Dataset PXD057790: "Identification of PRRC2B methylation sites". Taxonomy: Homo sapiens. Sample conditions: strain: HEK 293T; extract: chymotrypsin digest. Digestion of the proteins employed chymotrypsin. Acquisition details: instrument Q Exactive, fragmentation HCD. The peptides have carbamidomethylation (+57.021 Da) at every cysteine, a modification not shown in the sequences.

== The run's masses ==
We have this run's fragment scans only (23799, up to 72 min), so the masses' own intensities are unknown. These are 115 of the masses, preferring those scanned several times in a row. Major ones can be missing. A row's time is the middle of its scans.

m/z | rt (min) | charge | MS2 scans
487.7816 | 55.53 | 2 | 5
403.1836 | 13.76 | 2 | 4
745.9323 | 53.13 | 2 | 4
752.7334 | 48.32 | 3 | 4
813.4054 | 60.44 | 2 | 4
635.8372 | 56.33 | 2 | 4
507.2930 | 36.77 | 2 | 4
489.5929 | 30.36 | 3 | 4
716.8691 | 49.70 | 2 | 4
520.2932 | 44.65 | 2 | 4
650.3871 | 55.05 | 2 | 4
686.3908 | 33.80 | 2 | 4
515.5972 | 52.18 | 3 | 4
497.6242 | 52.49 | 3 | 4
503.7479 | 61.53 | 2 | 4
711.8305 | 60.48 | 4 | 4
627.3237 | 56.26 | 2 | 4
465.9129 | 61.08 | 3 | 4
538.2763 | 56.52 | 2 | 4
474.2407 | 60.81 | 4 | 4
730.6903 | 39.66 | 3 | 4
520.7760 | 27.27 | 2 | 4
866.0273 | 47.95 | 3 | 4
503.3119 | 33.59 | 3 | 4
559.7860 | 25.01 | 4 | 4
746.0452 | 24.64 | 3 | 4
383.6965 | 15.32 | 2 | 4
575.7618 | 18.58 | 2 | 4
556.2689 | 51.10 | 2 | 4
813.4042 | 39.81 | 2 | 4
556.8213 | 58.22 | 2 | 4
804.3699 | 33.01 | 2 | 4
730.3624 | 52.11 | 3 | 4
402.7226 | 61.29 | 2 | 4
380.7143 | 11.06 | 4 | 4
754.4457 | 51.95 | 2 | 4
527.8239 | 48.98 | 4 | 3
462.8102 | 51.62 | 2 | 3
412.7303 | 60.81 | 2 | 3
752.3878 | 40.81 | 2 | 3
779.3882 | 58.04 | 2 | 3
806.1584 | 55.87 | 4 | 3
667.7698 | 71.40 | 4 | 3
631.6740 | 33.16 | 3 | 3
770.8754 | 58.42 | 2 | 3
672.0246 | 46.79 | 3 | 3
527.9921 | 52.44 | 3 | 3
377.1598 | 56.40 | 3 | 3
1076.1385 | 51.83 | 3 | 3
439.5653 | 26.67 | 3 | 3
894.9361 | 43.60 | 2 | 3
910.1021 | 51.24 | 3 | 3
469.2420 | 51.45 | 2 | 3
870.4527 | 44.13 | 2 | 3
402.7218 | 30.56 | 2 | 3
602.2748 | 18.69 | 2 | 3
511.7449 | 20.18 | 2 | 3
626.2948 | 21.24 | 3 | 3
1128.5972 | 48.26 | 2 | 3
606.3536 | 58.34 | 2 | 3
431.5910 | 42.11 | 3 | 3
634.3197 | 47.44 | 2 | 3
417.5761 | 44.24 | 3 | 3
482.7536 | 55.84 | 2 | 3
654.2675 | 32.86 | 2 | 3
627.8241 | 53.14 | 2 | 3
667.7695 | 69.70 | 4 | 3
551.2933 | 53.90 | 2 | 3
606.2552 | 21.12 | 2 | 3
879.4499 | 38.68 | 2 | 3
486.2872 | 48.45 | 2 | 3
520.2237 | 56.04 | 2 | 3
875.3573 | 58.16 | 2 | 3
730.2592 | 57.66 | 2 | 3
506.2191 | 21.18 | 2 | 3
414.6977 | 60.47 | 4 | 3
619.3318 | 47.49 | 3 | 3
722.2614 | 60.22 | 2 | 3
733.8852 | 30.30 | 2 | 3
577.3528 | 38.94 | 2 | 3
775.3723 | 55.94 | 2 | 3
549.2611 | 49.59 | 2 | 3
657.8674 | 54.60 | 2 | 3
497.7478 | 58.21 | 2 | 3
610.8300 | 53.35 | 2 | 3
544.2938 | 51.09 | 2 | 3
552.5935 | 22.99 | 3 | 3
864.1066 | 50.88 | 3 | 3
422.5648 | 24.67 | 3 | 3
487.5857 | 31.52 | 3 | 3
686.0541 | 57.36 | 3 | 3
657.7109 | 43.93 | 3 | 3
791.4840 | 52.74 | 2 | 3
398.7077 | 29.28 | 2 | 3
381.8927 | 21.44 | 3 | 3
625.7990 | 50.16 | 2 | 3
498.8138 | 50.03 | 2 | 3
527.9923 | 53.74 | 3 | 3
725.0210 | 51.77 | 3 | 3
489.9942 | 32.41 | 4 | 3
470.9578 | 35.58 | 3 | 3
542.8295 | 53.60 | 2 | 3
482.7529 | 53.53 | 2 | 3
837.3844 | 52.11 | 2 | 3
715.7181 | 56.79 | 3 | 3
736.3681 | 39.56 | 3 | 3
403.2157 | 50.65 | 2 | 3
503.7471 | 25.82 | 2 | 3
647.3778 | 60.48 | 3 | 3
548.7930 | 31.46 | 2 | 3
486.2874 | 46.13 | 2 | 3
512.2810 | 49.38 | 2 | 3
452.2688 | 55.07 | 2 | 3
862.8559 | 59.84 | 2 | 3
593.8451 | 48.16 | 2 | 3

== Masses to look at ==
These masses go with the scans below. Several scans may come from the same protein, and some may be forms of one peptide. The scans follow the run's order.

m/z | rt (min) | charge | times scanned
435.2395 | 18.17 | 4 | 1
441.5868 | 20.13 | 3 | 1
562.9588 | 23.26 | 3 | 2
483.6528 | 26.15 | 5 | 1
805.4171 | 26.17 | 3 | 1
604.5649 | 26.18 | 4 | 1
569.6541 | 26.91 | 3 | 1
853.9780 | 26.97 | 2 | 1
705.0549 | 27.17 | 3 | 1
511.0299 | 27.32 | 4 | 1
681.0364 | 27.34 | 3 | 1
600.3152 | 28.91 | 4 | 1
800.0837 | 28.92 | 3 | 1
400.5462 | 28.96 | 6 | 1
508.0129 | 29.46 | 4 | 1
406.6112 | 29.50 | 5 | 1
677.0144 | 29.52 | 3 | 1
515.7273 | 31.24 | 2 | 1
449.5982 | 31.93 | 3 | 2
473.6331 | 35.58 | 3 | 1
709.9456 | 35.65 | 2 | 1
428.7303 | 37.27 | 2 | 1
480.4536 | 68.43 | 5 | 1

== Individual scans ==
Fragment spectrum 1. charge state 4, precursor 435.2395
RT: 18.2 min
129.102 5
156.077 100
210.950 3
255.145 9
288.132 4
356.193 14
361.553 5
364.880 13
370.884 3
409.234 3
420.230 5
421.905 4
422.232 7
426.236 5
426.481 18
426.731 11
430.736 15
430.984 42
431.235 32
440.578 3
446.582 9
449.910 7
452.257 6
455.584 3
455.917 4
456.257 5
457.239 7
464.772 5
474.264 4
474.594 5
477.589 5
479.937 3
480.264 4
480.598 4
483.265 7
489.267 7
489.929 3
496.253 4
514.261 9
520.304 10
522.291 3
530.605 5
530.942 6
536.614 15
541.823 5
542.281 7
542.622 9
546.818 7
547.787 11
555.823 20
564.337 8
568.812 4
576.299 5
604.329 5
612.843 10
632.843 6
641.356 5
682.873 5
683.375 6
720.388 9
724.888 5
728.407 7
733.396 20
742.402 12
Likeliest peptide: IERVQREKANGTTVH (prob. 0.99)
Protein: Large ribosomal subunit protein uL24 (RPL26, P61254) (or a close relative)
Assigned peaks:
156.077: y1
255.145: y2
356.193: y3
370.884: b9 3+
430.736: parent-H2O 4+
430.984: parent-NH3 4+
431.235: parent-NH3 4+ M+1
456.257: b7 2+
457.239: y4
496.253: y5-H2O
514.261: y5
520.304: b8 2+
546.818: b9-H2O 2+
547.787: y10-H2O 2+
555.823: b9 2+
604.329: b10-NH3 2+
612.843: b10 2+
632.843: b11-NH3 2+
641.356: b11 2+
682.873: b12-H2O 2+
683.375: b12-H2O 2+ M+1
733.396: b13-H2O 2+
742.402: b13 2+

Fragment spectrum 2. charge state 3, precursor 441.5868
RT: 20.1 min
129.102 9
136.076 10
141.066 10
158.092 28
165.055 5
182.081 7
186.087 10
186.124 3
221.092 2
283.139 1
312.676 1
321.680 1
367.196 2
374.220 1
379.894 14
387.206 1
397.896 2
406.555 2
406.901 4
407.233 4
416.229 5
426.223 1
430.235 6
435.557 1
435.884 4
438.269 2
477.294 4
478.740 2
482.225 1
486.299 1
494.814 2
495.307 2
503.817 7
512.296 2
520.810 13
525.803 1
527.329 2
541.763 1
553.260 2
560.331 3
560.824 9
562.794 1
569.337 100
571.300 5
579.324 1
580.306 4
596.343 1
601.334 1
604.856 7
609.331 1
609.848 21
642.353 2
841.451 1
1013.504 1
Likeliest peptide: NAPSHIRRKIM (prob. 0.90)
Protein: Large ribosomal subunit protein uL24 (RPL26, P61254)
Assigned peaks:
158.092: a2
186.087: b2
283.139: b3
379.894: y9 3+
477.294: y7 2+
512.296: y8-NH3 2+
520.810: y8 2+
560.331: y9-H2O 2+
560.824: y9-NH3 2+
569.337: y9 2+
596.343: y10-NH3 2+
604.856: y10 2+

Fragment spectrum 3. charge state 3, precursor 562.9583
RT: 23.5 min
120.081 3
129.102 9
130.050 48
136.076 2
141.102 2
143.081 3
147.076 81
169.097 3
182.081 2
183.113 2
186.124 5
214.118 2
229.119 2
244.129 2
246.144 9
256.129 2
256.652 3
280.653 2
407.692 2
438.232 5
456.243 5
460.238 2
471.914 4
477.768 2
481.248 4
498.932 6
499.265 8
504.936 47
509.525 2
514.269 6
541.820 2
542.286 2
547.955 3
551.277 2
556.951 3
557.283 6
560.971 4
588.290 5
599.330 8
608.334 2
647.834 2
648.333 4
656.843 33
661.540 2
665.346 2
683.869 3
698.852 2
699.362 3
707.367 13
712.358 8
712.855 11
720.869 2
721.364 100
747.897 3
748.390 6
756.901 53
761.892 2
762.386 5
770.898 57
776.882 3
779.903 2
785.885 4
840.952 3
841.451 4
Likeliest peptide: NVRSMPIRKDDEVQ (prob. 0.99)
Protein: Large ribosomal subunit protein uL24 (RPL26, P61254) (or a close relative)
Assigned peaks:
130.050: y1-NH3
147.076: y1
186.124: a2
214.118: b2
229.119: y2-NH3
244.129: internal KD
246.144: y2
477.768: b8 2+
541.820: b9 2+
556.951: parent-H2O 3+
557.283: parent-NH3 3+
588.290: b5
599.330: b10 2+
647.834: b11-H2O 2+
648.333: b11-NH3 2+
656.843: b11 2+
712.358: b12-H2O 2+
712.855: b12-NH3 2+
721.364: b12 2+
761.892: b13-H2O 2+
762.386: b13-NH3 2+
770.898: b13 2+

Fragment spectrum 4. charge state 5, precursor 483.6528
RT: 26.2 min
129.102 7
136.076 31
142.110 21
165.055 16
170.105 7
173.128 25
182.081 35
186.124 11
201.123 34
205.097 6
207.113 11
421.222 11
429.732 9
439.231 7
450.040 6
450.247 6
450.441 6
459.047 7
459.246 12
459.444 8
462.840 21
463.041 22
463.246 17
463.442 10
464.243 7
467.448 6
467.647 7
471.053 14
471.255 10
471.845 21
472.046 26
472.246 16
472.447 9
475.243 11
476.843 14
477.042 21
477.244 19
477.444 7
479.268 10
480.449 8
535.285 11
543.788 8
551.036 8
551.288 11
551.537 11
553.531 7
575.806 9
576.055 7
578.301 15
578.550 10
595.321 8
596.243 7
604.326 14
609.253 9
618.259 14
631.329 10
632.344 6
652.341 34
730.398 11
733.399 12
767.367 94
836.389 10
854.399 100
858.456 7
Likeliest peptide: NVRSM(+15.99)PIRKDDEVQVVRGHY (prob. 0.90)
Protein: Large ribosomal subunit protein uL24 (RPL26, P61254) (or a close relative)
Assigned peaks:
136.076: Imm-Y
182.081: y1
186.124: a2
421.222: y7-NH3 2+
429.732: y7 2+
479.268: y8 2+
543.788: y9 2+
604.326: y15 3+
631.329: y5
730.398: y6
858.456: y7

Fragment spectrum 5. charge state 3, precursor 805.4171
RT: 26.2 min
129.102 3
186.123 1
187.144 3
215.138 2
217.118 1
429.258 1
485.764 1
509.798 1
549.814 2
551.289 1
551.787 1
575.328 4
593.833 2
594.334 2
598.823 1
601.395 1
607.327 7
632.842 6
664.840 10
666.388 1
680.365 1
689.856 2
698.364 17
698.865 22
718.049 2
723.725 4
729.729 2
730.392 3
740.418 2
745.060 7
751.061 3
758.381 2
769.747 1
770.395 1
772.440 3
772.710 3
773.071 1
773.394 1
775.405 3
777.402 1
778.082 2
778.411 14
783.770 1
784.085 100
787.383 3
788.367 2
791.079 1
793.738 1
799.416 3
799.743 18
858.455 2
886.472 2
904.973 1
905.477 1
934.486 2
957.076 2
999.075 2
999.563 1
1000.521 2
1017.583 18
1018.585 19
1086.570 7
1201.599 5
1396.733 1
Likeliest peptide: NVRSM(+15.99)PIRKDDEVQVVRGHY (prob. 0.90)
Protein: Large ribosomal subunit protein uL24 (RPL26, P61254) (or a close relative)
Assigned peaks:
186.123: a2
485.764: b8 2+
549.814: b9 2+
598.823: b10-NH3 2+
607.327: b10 2+
664.840: b11 2+
730.392: y6
770.395: b13-NH3 2+
784.085: parent-CH4SO 3+
799.416: parent-H2O 3+
799.743: parent-NH3 3+
858.455: y7
1086.570: y9
1201.599: y10

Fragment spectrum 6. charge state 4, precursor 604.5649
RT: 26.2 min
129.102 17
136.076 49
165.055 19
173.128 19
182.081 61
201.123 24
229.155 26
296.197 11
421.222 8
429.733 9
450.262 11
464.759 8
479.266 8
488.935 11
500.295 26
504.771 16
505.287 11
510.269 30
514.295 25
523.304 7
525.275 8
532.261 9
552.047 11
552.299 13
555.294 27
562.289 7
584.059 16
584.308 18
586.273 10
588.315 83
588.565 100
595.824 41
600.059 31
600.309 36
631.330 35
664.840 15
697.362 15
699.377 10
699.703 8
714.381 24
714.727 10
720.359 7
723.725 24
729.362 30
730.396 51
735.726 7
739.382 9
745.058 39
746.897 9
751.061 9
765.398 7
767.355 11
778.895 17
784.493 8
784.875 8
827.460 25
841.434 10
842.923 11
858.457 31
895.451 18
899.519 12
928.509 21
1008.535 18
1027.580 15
Likeliest peptide: NVRSM(+15.99)PIRKDDEVQVVRGHY as its M+1 isotope (prob. 0.90)
Protein: Large ribosomal subunit protein uL24 (RPL26, P61254) (or a close relative)
Assigned peaks:
136.076: Imm-Y
182.081: y1
421.222: y7-NH3 2+
429.733: y7 2+
479.266: y8 2+
532.261: y4
562.289: b14 3+
586.273: b5-H2O
588.315: parent-CH4SO 4+
588.565: parent-CH4SO 4+ M+1
600.059: parent-NH3 4+
600.309: parent-NH3 4+ M+1
631.330: y5
664.840: b11 2+
699.377: b18 3+
720.359: b12-H2O 2+
729.362: b12 2+
730.396: y6
745.058: b19 3+
778.895: b13 2+
841.434: y7-NH3
842.923: b14 2+
858.457: y7

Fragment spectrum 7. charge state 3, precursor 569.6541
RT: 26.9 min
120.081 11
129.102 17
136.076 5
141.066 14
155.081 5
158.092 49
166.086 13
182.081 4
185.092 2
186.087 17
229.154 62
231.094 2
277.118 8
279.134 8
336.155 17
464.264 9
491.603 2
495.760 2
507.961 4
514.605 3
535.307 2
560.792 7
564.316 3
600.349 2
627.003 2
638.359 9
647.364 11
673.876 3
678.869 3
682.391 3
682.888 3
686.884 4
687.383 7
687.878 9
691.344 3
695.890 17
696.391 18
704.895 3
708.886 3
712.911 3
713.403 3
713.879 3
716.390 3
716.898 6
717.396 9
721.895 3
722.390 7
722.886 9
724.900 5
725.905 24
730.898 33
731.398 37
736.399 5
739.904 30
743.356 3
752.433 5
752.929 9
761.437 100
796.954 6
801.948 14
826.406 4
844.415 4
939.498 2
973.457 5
Relative to scan 2, the neutral mass is about 384.20 Da heavier. The peaks in common include that scan's b2. Moved by the same mass, divided by the ion's charge: scan 2's y8 2+ to 712.911 (y12 2+ here), y9 2+ to 761.437 (y13 2+ here), y9 3+ to 507.961 (y13 3+ here), y10 2+ to 796.954 (y14 2+ here).
Likeliest peptide: NAPSHIRRKIMSSPL (prob. 0.90)
Protein: Large ribosomal subunit protein uL24 (RPL26, P61254)
Assigned peaks:
158.092: a2
185.092: internal PS
186.087: b2
229.154: y2
507.961: y13 3+
687.383: b12-H2O 2+
687.878: b12-NH3 2+
696.391: b12 2+
712.911: y12 2+
730.898: b13-H2O 2+
731.398: b13-H2O 2+ M+1
739.904: b13 2+
752.433: y13-H2O 2+
752.929: y13-NH3 2+
761.437: y13 2+
796.954: y14 2+

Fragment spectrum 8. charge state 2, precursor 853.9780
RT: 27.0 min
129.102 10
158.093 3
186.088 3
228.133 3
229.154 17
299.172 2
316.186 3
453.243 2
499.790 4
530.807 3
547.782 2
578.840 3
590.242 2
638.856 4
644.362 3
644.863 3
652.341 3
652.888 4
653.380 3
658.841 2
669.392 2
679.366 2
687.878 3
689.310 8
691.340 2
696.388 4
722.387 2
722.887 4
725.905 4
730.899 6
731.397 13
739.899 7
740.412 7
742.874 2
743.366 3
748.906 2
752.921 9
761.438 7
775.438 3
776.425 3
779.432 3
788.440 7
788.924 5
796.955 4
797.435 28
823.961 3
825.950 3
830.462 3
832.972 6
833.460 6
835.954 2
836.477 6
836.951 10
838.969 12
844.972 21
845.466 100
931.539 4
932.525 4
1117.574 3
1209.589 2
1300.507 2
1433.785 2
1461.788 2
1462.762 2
The same neutral mass as scan 7, at another charge and at about the same time. Recurring here: scan 7's b2, b12 2+, b13 2+, y2, y13 2+ and y14 2+.
Likeliest peptide: NAPSHIRRKIMSSPL (prob. 0.99)
Protein: Large ribosomal subunit protein uL24 (RPL26, P61254)
Assigned peaks:
158.093: a2
186.088: b2
229.154: y2
316.186: y3
530.807: b9 2+
578.840: b10-NH3 2+
644.362: b11-NH3 2+
644.863: b11-NH3 2+ M+1
669.392: y11 2+
687.878: b12-NH3 2+
696.388: b12 2+
730.899: b13-H2O 2+
731.397: b13-NH3 2+
739.899: b13 2+
752.921: y13-NH3 2+
761.438: y13 2+
775.438: y7
776.425: b7
779.432: b14-H2O 2+
788.440: b14 2+
796.955: y14 2+
844.972: parent-H2O 2+
845.466: parent-NH3 2+
931.539: y8
932.525: b8
1461.788: b13-NH3

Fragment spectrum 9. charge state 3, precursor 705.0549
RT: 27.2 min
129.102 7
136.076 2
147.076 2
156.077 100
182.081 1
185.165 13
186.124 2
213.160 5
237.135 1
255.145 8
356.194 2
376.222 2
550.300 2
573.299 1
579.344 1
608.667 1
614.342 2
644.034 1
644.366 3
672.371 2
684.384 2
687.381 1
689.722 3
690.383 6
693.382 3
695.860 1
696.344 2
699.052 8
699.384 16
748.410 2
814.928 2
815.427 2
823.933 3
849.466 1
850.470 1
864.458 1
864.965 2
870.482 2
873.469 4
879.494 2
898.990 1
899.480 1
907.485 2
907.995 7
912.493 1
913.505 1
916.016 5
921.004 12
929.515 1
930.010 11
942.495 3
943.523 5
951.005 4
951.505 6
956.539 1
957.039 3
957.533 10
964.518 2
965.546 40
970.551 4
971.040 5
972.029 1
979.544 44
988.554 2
Against scan 1, this peptide measures about 375.21 Da heavier. The peaks in common include scan 1's y1, y2 and y3. Shifted by that mass, divided by the ion's charge: that scan's b13 2+ to 930.010 (b16 2+ here).
Likeliest peptide: VIYIERVQREKANGTTVH (prob. 0.90)
Protein: Large ribosomal subunit protein uL24 (RPL26, P61254) (or a close relative)
Assigned peaks:
136.076: Imm-Y
156.077: y1
185.165: a2
213.160: b2
237.135: y2-H2O
255.145: y2
356.194: y3
376.222: b3
579.344: b9 2+
699.052: parent-H2O 3+
699.384: parent-NH3 3+
748.410: y13 2+
870.482: b15-H2O 2+
879.494: b15 2+
921.004: b16-H2O 2+
930.010: b16 2+
942.495: y16-NH3 2+
951.005: y16 2+
951.505: y16 2+ M+1
971.040: b17-NH3 2+
979.544: b17 2+

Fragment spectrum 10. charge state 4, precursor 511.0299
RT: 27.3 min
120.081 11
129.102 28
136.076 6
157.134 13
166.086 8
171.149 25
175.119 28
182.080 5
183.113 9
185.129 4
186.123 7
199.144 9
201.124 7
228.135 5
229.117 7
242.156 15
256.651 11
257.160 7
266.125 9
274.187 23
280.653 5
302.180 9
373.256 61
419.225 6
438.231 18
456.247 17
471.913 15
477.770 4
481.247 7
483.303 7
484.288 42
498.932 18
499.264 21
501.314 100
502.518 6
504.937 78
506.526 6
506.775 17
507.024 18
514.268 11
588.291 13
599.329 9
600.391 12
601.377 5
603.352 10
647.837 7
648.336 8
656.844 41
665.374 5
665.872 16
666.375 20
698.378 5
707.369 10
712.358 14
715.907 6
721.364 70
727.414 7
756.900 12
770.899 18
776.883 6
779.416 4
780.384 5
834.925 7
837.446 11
Compared with scan 3, this peptide measures about 354.24 Da heavier. Shared peaks include scan 3's b5, b8 2+, b10 2+, b11 2+, b12 2+ and b13 2+. Moved by the same mass: scan 3's y1 to 501.314 (y4 here).
Likeliest peptide: NVRSMPIRKDDEVQVVR (prob. 0.99)
Protein: Large ribosomal subunit protein uL24 (RPL26, P61254) (or a close relative)
Assigned peaks:
171.149: internal VV-CO
175.119: y1
186.123: a2
199.144: internal VV
201.124: internal EV-CO
228.135: internal VQ
229.117: internal EV
257.160: y2-NH3
274.187: y2
373.256: y3
438.231: b11 3+
456.247: internal EVQV
477.770: b8 2+
481.247: b12 3+
483.303: y4-H2O
484.288: y4-NH3
501.314: y4
506.526: parent-H2O 4+
506.775: parent-NH3 4+
507.024: parent-NH3 4+ M+1
514.268: b13 3+
588.291: b5
599.329: b10 2+
647.837: b11-H2O 2+
648.336: b11-NH3 2+
656.844: b11 2+
712.358: b12-H2O 2+
721.364: b12 2+
727.414: y12 2+
770.899: b13 2+
834.925: b14 2+

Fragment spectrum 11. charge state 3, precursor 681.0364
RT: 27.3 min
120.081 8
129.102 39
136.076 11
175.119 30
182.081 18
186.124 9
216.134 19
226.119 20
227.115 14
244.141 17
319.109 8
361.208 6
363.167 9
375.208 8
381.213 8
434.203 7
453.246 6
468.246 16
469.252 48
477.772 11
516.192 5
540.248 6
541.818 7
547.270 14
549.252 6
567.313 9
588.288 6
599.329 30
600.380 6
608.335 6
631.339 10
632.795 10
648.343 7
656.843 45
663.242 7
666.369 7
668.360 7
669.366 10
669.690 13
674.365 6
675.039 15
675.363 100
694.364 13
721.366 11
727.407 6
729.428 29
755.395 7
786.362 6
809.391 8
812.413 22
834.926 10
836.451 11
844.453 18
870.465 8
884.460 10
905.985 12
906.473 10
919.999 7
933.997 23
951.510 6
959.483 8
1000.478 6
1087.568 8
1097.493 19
Same neutral mass as scan 10, in a different charge state and at about the same time. The peaks in common include that scan's b5, b8 2+, b10 2+, b11 2+, b12 2+, b14 2+, y1 and y12 2+.
Likeliest peptide: NVRSMPIRKDDEVQVVR (prob. 0.99)
Protein: Large ribosomal subunit protein uL24 (RPL26, P61254) (or a close relative)
Assigned peaks:
175.119: y1
186.124: a2
244.141: internal RS
469.252: b8-NH3 2+
477.772: b8 2+
541.818: b9 2+
588.288: b5
599.329: b10 2+
600.380: y5
648.343: b11-NH3 2+
656.843: b11 2+
675.039: parent-H2O 3+
675.363: parent-NH3 3+
721.366: b12 2+
727.407: y12 2+
729.428: y6
834.926: b14 2+
836.451: y14 2+
844.453: y7
884.460: b15 2+
905.985: y15-NH3 2+
933.997: b16 2+
959.483: y8
1087.568: y9

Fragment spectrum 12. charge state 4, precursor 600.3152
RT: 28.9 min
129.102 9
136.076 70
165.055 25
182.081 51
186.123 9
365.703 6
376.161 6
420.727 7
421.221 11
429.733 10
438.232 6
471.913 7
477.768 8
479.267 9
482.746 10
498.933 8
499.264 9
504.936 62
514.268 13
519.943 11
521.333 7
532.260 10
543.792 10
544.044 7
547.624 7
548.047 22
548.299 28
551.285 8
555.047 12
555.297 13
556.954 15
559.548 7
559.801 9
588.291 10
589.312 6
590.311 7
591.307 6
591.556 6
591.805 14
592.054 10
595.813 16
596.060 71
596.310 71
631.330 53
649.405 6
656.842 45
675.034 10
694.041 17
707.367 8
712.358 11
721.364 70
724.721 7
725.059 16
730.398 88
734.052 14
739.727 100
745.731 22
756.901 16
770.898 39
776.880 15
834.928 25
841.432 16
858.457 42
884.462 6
Compared with scan 4, the neutral mass is about 16.00 Da lighter. Recurring here: scan 4's y1, y5, y6, y7, y7 2+, y8 2+ and y9 2+.
Likeliest peptide: NVRSMPIRKDDEVQVVRGHY (prob. 0.99)
Protein: Large ribosomal subunit protein uL24 (RPL26, P61254) (or a close relative)
Assigned peaks:
136.076: Imm-Y
182.081: y1
186.123: a2
365.703: y6 2+
376.161: y3
421.221: y7-NH3 2+
429.733: y7 2+
438.232: b11 3+
477.768: b8 2+
479.267: y8 2+
514.268: b13 3+
532.260: y4
543.792: y9 2+
556.954: b14 3+
588.291: b5
595.813: parent-H2O 4+
596.060: parent-NH3 4+
596.310: parent-NH3 4+ M+1
631.330: y5
656.842: b11 2+
675.034: b17 3+
694.041: b18 3+
712.358: b12-H2O 2+
721.364: b12 2+
730.398: y6
739.727: b19 3+
770.898: b13 2+
834.928: b14 2+
841.432: y7-NH3
858.457: y7
884.462: b15 2+

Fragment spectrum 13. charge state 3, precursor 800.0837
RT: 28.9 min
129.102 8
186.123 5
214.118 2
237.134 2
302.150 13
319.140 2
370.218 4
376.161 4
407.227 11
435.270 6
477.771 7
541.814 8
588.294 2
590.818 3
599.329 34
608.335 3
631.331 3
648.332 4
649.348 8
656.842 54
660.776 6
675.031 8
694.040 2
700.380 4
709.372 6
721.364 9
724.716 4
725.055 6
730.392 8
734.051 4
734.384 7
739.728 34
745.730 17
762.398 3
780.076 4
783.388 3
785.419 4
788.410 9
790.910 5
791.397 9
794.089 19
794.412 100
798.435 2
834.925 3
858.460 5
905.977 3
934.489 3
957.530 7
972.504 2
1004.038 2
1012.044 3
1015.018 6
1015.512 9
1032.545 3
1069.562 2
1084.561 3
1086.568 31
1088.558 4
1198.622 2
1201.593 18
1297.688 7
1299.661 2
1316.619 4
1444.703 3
Same neutral mass as scan 12, in a different charge state and at about the same time. The peaks in common include scan 12's b8 2+, b11 2+, b12 2+, b14 2+, y3, y5, y6 and y7.
Likeliest peptide: NVRSMPIRKDDEVQVVRGHY (prob. 0.99)
Protein: Large ribosomal subunit protein uL24 (RPL26, P61254) (or a close relative)
Assigned peaks:
186.123: a2
214.118: b2
319.140: y2
370.218: b3
376.161: y3
477.771: b8 2+
541.814: b9 2+
588.294: b5
590.818: b10-NH3 2+
599.329: b10 2+
631.331: y5
648.332: b11-NH3 2+
656.842: b11 2+
721.364: b12 2+
730.392: y6
794.089: parent-H2O 3+
794.412: parent-NH3 3+
798.435: b7
834.925: b14 2+
858.460: y7
905.977: y15 2+
957.530: y8
1012.044: b17 2+
1015.018: y17 2+
1015.512: y17 2+ M+1
1084.561: y18-NH3 2+
1086.568: y9
1201.593: y10
1316.619: y11
1444.703: y12

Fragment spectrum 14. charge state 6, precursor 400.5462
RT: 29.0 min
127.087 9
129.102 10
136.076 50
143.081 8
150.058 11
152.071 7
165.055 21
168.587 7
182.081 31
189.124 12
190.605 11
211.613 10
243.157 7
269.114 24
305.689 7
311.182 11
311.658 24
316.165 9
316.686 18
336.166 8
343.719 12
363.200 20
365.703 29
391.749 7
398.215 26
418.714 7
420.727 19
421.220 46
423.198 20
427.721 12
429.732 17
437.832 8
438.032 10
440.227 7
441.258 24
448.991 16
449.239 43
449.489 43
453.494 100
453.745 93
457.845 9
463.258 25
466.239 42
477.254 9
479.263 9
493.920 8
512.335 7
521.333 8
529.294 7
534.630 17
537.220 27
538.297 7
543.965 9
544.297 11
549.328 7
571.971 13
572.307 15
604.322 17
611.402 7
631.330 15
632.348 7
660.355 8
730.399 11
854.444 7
The same neutral mass as scan 12, at another charge and at about the same time. Recurring here: scan 12's y1, y5, y6, y6 2+, y7 2+ and y8 2+.
Likeliest peptide: NVRSMPIRKDDEVQVVRGHY (prob. 0.90)
Protein: Large ribosomal subunit protein uL24 (RPL26, P61254) (or a close relative)
Assigned peaks:
136.076: Imm-Y
182.081: y1
316.165: y5 2+
365.703: y6 2+
421.220: y7-NH3 2+
429.732: y7 2+
440.227: b4-NH3
479.263: y8 2+
571.971: y14 3+
572.307: y14 3+ M+1
604.322: y15 3+
631.330: y5
730.399: y6

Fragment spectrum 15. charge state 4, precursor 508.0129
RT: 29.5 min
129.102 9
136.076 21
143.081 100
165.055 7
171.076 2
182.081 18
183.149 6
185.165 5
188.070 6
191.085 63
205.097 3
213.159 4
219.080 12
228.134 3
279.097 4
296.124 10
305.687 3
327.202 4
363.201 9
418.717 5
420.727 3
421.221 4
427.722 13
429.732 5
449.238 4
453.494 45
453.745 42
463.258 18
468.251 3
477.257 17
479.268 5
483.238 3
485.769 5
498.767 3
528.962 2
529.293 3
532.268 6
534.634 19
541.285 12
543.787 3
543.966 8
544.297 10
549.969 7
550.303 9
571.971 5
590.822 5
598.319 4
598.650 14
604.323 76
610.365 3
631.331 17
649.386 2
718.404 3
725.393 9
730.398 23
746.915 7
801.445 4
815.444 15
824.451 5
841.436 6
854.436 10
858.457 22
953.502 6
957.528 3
Relative to scan 13, this peptide measures about 369.21 Da lighter. Shared peaks include scan 13's y5, y6, y7 and y8.
Likeliest peptide: SMPIRKDDEVQVVRGHY (prob. 0.99)
Protein: Large ribosomal subunit protein uL24 (RPL26, P61254) (or a close relative)
Assigned peaks:
136.076: Imm-Y
182.081: y1
191.085: a2
219.080: b2
327.202: internal VQV
421.221: y7-NH3 2+
429.732: y7 2+
453.494: y15 4+
453.745: y15 4+ M+1
479.268: y8 2+
543.787: y9 2+
571.971: y14 3+
604.323: y15 3+
610.365: internal PIRKD
631.331: y5
725.393: internal PIRKDD
730.398: y6
841.436: y7-NH3
858.457: y7
957.528: y8

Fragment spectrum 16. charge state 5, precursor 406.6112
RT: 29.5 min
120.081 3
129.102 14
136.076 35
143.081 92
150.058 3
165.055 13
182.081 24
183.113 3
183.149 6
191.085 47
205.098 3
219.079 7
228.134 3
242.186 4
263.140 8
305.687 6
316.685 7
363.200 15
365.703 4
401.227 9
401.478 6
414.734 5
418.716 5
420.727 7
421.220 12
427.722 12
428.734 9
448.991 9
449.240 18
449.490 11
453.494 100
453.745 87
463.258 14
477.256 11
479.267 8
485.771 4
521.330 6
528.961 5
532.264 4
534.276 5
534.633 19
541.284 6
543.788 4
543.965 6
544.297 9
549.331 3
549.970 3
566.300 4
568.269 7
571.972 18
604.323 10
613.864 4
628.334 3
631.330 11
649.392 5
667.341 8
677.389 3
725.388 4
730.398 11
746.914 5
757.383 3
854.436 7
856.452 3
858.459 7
Same neutral mass as scan 15, in a different charge state and at about the same time. Shared peaks include scan 15's y1, y5, y6, y7, y8 2+, y9 2+, y14 3+ and y15 3+.
Likeliest peptide: SMPIRKDDEVQVVRGHY (prob. 0.99)
Protein: Large ribosomal subunit protein uL24 (RPL26, P61254) (or a close relative)
Assigned peaks:
136.076: Imm-Y
182.081: y1
191.085: a2
219.079: b2
365.703: y6 2+
421.220: y7-NH3 2+
479.267: y8 2+
532.264: y4
534.276: y13 3+
543.788: y9 2+
571.972: y14 3+
604.323: y15 3+
631.330: y5
730.398: y6
858.459: y7

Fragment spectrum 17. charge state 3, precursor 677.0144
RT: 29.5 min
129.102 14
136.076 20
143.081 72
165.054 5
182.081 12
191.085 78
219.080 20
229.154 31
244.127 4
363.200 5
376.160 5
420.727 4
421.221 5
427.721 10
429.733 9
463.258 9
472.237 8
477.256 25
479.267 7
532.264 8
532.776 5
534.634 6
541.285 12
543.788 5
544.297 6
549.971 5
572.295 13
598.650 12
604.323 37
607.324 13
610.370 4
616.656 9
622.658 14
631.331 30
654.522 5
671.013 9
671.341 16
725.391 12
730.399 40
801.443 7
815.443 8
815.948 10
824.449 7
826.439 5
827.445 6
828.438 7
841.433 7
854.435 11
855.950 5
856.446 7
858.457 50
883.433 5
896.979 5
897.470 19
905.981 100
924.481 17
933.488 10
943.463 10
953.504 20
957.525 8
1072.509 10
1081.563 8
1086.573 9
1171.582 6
The same neutral mass as scan 15, at another charge and at about the same time. Recurring here: scan 15's y5, y6, y7, y7 2+, y8, y8 2+, y9 2+ and y15 3+.
Likeliest peptide: SMPIRKDDEVQVVRGHY (prob. 0.99)
Protein: Large ribosomal subunit protein uL24 (RPL26, P61254) (or a close relative)
Assigned peaks:
136.076: Imm-Y
182.081: y1
191.085: a2
219.080: b2
244.127: internal KD
376.160: y3
421.221: y7-NH3 2+
429.733: y7 2+
472.237: b8 2+
479.267: y8 2+
532.264: y4
543.788: y9 2+
604.323: y15 3+
610.370: internal PIRKD
631.331: y5
671.013: parent-H2O 3+
671.341: parent-NH3 3+
725.391: internal PIRKDD
730.399: y6
827.445: b14 2+
828.438: b7
841.433: y7-NH3
855.950: b15 2+
856.446: b15 2+ M+1
858.457: y7
896.979: y15-H2O 2+
897.470: y15-NH3 2+
905.981: y15 2+
924.481: b16 2+
943.463: b8
957.525: y8
1072.509: b9
1086.573: y9
1171.582: b10

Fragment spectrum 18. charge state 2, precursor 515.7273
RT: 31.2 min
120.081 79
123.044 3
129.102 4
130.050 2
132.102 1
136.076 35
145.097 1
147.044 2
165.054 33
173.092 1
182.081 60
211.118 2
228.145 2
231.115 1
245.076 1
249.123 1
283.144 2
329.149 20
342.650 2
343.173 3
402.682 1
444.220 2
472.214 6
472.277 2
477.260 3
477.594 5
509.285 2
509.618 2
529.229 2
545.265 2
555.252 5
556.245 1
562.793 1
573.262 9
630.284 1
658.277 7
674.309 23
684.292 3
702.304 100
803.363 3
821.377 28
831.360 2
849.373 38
Likeliest peptide: ARDETEFY (prob. 0.99)
Protein: Large ribosomal subunit protein eL33 (RPL35A, P18077)
Assigned peaks:
120.081: Imm-F
136.076: Imm-Y
182.081: y1
211.118: b2-NH3
228.145: b2
245.076: internal DE
329.149: y2
342.650: b6-H2O 2+
343.173: b3
444.220: a4
472.214: b4
545.265: a5
555.252: b5-H2O
573.262: b5
674.309: a6
684.292: b6-H2O
702.304: b6
821.377: a7
831.360: b7-H2O
849.373: b7

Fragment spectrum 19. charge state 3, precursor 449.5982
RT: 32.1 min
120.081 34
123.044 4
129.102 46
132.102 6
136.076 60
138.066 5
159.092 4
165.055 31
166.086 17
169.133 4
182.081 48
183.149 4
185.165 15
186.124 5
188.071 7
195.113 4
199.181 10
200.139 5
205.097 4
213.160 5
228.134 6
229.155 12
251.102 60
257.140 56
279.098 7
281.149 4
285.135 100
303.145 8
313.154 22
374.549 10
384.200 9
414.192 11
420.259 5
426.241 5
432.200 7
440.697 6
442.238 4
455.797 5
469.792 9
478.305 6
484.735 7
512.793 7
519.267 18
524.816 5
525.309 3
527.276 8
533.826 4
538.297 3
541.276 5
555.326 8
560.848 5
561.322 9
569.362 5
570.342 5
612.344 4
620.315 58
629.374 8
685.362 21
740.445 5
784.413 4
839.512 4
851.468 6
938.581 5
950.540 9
Likeliest peptide: KGQQIGKVVQVY (prob. 0.99)
Protein: Large ribosomal subunit protein uL24 (RPL26, P61254) (or a close relative)
Assigned peaks:
136.076: Imm-Y
182.081: y1
186.124: b2
281.149: y2
420.259: b8 2+
442.238: b4
469.792: b9 2+
524.816: b10-H2O 2+
525.309: b10-NH3 2+
533.826: b10 2+
538.297: b5-NH3
555.326: b5
612.344: b6
740.445: b7
839.512: b8
938.581: b9

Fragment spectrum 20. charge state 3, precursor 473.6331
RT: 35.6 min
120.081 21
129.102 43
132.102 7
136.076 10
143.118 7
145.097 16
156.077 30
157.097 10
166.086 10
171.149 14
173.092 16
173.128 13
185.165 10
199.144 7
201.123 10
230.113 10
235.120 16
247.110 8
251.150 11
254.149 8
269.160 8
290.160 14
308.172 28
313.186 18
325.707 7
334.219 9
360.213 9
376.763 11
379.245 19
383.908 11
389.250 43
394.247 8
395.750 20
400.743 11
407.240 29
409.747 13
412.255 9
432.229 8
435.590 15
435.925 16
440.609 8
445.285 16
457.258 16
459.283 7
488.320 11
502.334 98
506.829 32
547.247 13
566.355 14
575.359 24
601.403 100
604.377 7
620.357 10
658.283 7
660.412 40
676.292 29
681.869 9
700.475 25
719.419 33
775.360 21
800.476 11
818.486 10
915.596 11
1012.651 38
Likeliest peptide: VGIHPSKVVITRL (prob. 0.99)
Protein: Large ribosomal subunit protein uL24 (RPL26, P61254) (or a close relative)
Assigned peaks:
129.102: a2
132.102: y1
157.097: b2
171.149: internal VV-CO
199.144: internal VV
235.120: internal HP
251.150: internal IH
308.172: internal GIH
313.186: internal PSK
360.213: b7 2+
379.245: a4
383.908: y10 3+
389.250: y3
400.743: b8-H2O 2+
407.240: b4
409.747: b8 2+
412.255: internal PSKV
440.609: y12 3+
459.283: b9 2+
502.334: y4
506.829: y9 2+
575.359: y10 2+
601.403: y5
660.412: y12 2+
700.475: y6
719.419: b7
800.476: b8-H2O
818.486: b8
915.596: y8
1012.651: y9

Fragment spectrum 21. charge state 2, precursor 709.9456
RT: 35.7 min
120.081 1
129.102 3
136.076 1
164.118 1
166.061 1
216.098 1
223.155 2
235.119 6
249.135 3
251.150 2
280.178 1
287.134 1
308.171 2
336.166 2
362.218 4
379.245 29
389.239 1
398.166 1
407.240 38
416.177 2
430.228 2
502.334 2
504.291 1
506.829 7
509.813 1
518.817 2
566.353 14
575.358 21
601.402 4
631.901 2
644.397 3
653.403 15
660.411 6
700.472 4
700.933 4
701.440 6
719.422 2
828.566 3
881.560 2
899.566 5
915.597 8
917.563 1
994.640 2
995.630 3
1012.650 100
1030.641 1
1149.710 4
Same neutral mass as scan 20, at another charge and at about the same time. The peaks in common include scan 20's y4, y5, y6, y8, y9, y9 2+, y10 2+ and y12 2+.
Likeliest peptide: VGIHPSKVVITRL (prob. 0.99)
Protein: Large ribosomal subunit protein uL24 (RPL26, P61254) (or a close relative)
Assigned peaks:
129.102: a2
223.155: internal IH-CO
235.119: internal HP
251.150: internal IH
308.171: internal GIH
379.245: a4
407.240: b4
502.334: y4
504.291: b5
506.829: y9 2+
566.353: b11 2+
575.358: y10 2+
601.402: y5
631.901: y11 2+
644.397: b12 2+
660.411: y12 2+
700.472: y6
719.422: b7
828.566: y7
915.597: y8
917.563: b9
994.640: y9-H2O
995.630: y9-NH3
1012.650: y9
1030.641: b10
1149.710: y10

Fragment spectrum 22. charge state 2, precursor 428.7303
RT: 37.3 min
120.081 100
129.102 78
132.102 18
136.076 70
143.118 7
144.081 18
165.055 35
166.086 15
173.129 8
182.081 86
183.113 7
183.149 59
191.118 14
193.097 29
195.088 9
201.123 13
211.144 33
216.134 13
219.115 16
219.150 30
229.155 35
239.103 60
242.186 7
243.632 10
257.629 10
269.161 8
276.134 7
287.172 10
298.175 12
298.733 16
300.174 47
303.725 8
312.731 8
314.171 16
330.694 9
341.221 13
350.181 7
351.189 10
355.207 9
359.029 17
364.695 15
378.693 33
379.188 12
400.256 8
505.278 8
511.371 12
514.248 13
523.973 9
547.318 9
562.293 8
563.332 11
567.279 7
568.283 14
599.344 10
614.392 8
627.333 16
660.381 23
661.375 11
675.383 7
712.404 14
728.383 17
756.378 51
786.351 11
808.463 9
Likeliest peptide: SKAIFAGY (prob. 0.90); or KVTAFQY (prob. 0.10)
Protein: Large ribosomal subunit protein eL33 (RPL35A, P18077)
Assigned peaks (best match):
120.081: Imm-F
136.076: Imm-Y
182.081: y1
216.134: b2
239.103: y2
269.161: b3-H2O
276.134: internal FAG
287.172: b3
400.256: b4
675.383: b7

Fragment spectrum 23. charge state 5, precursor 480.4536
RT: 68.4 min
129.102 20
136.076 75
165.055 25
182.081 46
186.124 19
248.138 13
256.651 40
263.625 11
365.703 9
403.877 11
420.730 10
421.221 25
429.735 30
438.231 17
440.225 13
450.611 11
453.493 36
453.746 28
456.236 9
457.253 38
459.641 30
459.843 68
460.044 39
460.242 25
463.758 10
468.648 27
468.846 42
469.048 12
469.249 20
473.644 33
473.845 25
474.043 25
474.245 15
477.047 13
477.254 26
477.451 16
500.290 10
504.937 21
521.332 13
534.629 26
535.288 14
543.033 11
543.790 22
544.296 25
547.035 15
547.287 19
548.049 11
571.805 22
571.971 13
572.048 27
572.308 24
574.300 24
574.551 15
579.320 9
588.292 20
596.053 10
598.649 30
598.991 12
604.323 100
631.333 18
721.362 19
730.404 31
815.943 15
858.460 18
Same neutral mass as scan 12, at another charge, but 40 min later. Shared peaks include scan 12's b12 2+, y1, y5, y6, y6 2+, y7, y7 2+ and y9 2+.
Likeliest peptide: NVRSMPIRKDDEVQVVRGHY (prob. 0.90)
Protein: Large ribosomal subunit protein uL24 (RPL26, P61254) (or a close relative)
Assigned peaks:
136.076: Imm-Y
182.081: y1
186.124: a2
365.703: y6 2+
421.221: y7-NH3 2+
429.735: y7 2+
438.231: b11 3+
440.225: b4-NH3
457.253: b4
469.249: b8-NH3 2+
477.047: parent-NH3 5+
543.790: y9 2+
544.296: y9 2+ M+1
571.971: y14 3+
572.308: y14 3+ M+1
588.292: b5
604.323: y15 3+
631.333: y5
721.362: b12 2+
730.404: y6
858.460: y7

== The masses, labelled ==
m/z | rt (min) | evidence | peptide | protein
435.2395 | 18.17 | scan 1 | IERVQREKANGTTVH | RPL26 (or a close relative)
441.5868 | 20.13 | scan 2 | NAPSHIRRKIM | RPL26
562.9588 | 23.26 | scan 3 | NVRSMPIRKDDEVQ | RPL26 (or a close relative)
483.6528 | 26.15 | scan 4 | NVRSM(+15.99)PIRKDDEVQVVRGHY | RPL26 (or a close relative)
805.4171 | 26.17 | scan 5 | NVRSM(+15.99)PIRKDDEVQVVRGHY | RPL26 (or a close relative)
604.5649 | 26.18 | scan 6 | NVRSM(+15.99)PIRKDDEVQVVRGHY as its M+1 isotope | RPL26 (or a close relative)
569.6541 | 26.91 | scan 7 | NAPSHIRRKIMSSPL | RPL26
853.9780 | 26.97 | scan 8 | NAPSHIRRKIMSSPL | RPL26
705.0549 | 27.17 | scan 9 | VIYIERVQREKANGTTVH | RPL26 (or a close relative)
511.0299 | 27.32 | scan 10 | NVRSMPIRKDDEVQVVR | RPL26 (or a close relative)
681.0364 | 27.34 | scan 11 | NVRSMPIRKDDEVQVVR | RPL26 (or a close relative)
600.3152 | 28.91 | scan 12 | NVRSMPIRKDDEVQVVRGHY | RPL26 (or a close relative)
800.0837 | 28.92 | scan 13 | NVRSMPIRKDDEVQVVRGHY | RPL26 (or a close relative)
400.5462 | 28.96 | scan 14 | NVRSMPIRKDDEVQVVRGHY | RPL26 (or a close relative)
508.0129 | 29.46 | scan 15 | SMPIRKDDEVQVVRGHY | RPL26 (or a close relative)
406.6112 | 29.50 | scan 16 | SMPIRKDDEVQVVRGHY | RPL26 (or a close relative)
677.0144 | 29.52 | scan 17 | SMPIRKDDEVQVVRGHY | RPL26 (or a close relative)
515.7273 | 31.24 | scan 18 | ARDETEFY | RPL35A
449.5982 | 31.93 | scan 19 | KGQQIGKVVQVY | RPL26 (or a close relative)
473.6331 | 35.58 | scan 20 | VGIHPSKVVITRL | RPL26 (or a close relative)
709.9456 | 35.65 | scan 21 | VGIHPSKVVITRL | RPL26 (or a close relative)
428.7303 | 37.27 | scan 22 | SKAIFAGY | RPL35A
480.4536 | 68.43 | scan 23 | NVRSMPIRKDDEVQVVRGHY | RPL26 (or a close relative)

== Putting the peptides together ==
- Scans 1, 2, 3, 4, 5, 6, 7, 8, 9, 10, 11, 12, 13, 14, 15, 16, 17, 19, 20, 21 and 23: 10 peptides of Large ribosomal subunit protein uL24 (RPL26, P61254). These scans cover residues 20-34, 43-74 and 79-109 of its 145 residues. 8 of the peptides could also come from a close relative.
- Scans 18 and 22: 2 peptides of Large ribosomal subunit protein eL33 (RPL35A, P18077). These scans cover residues 7-14 and 35-42 of its 110 residues.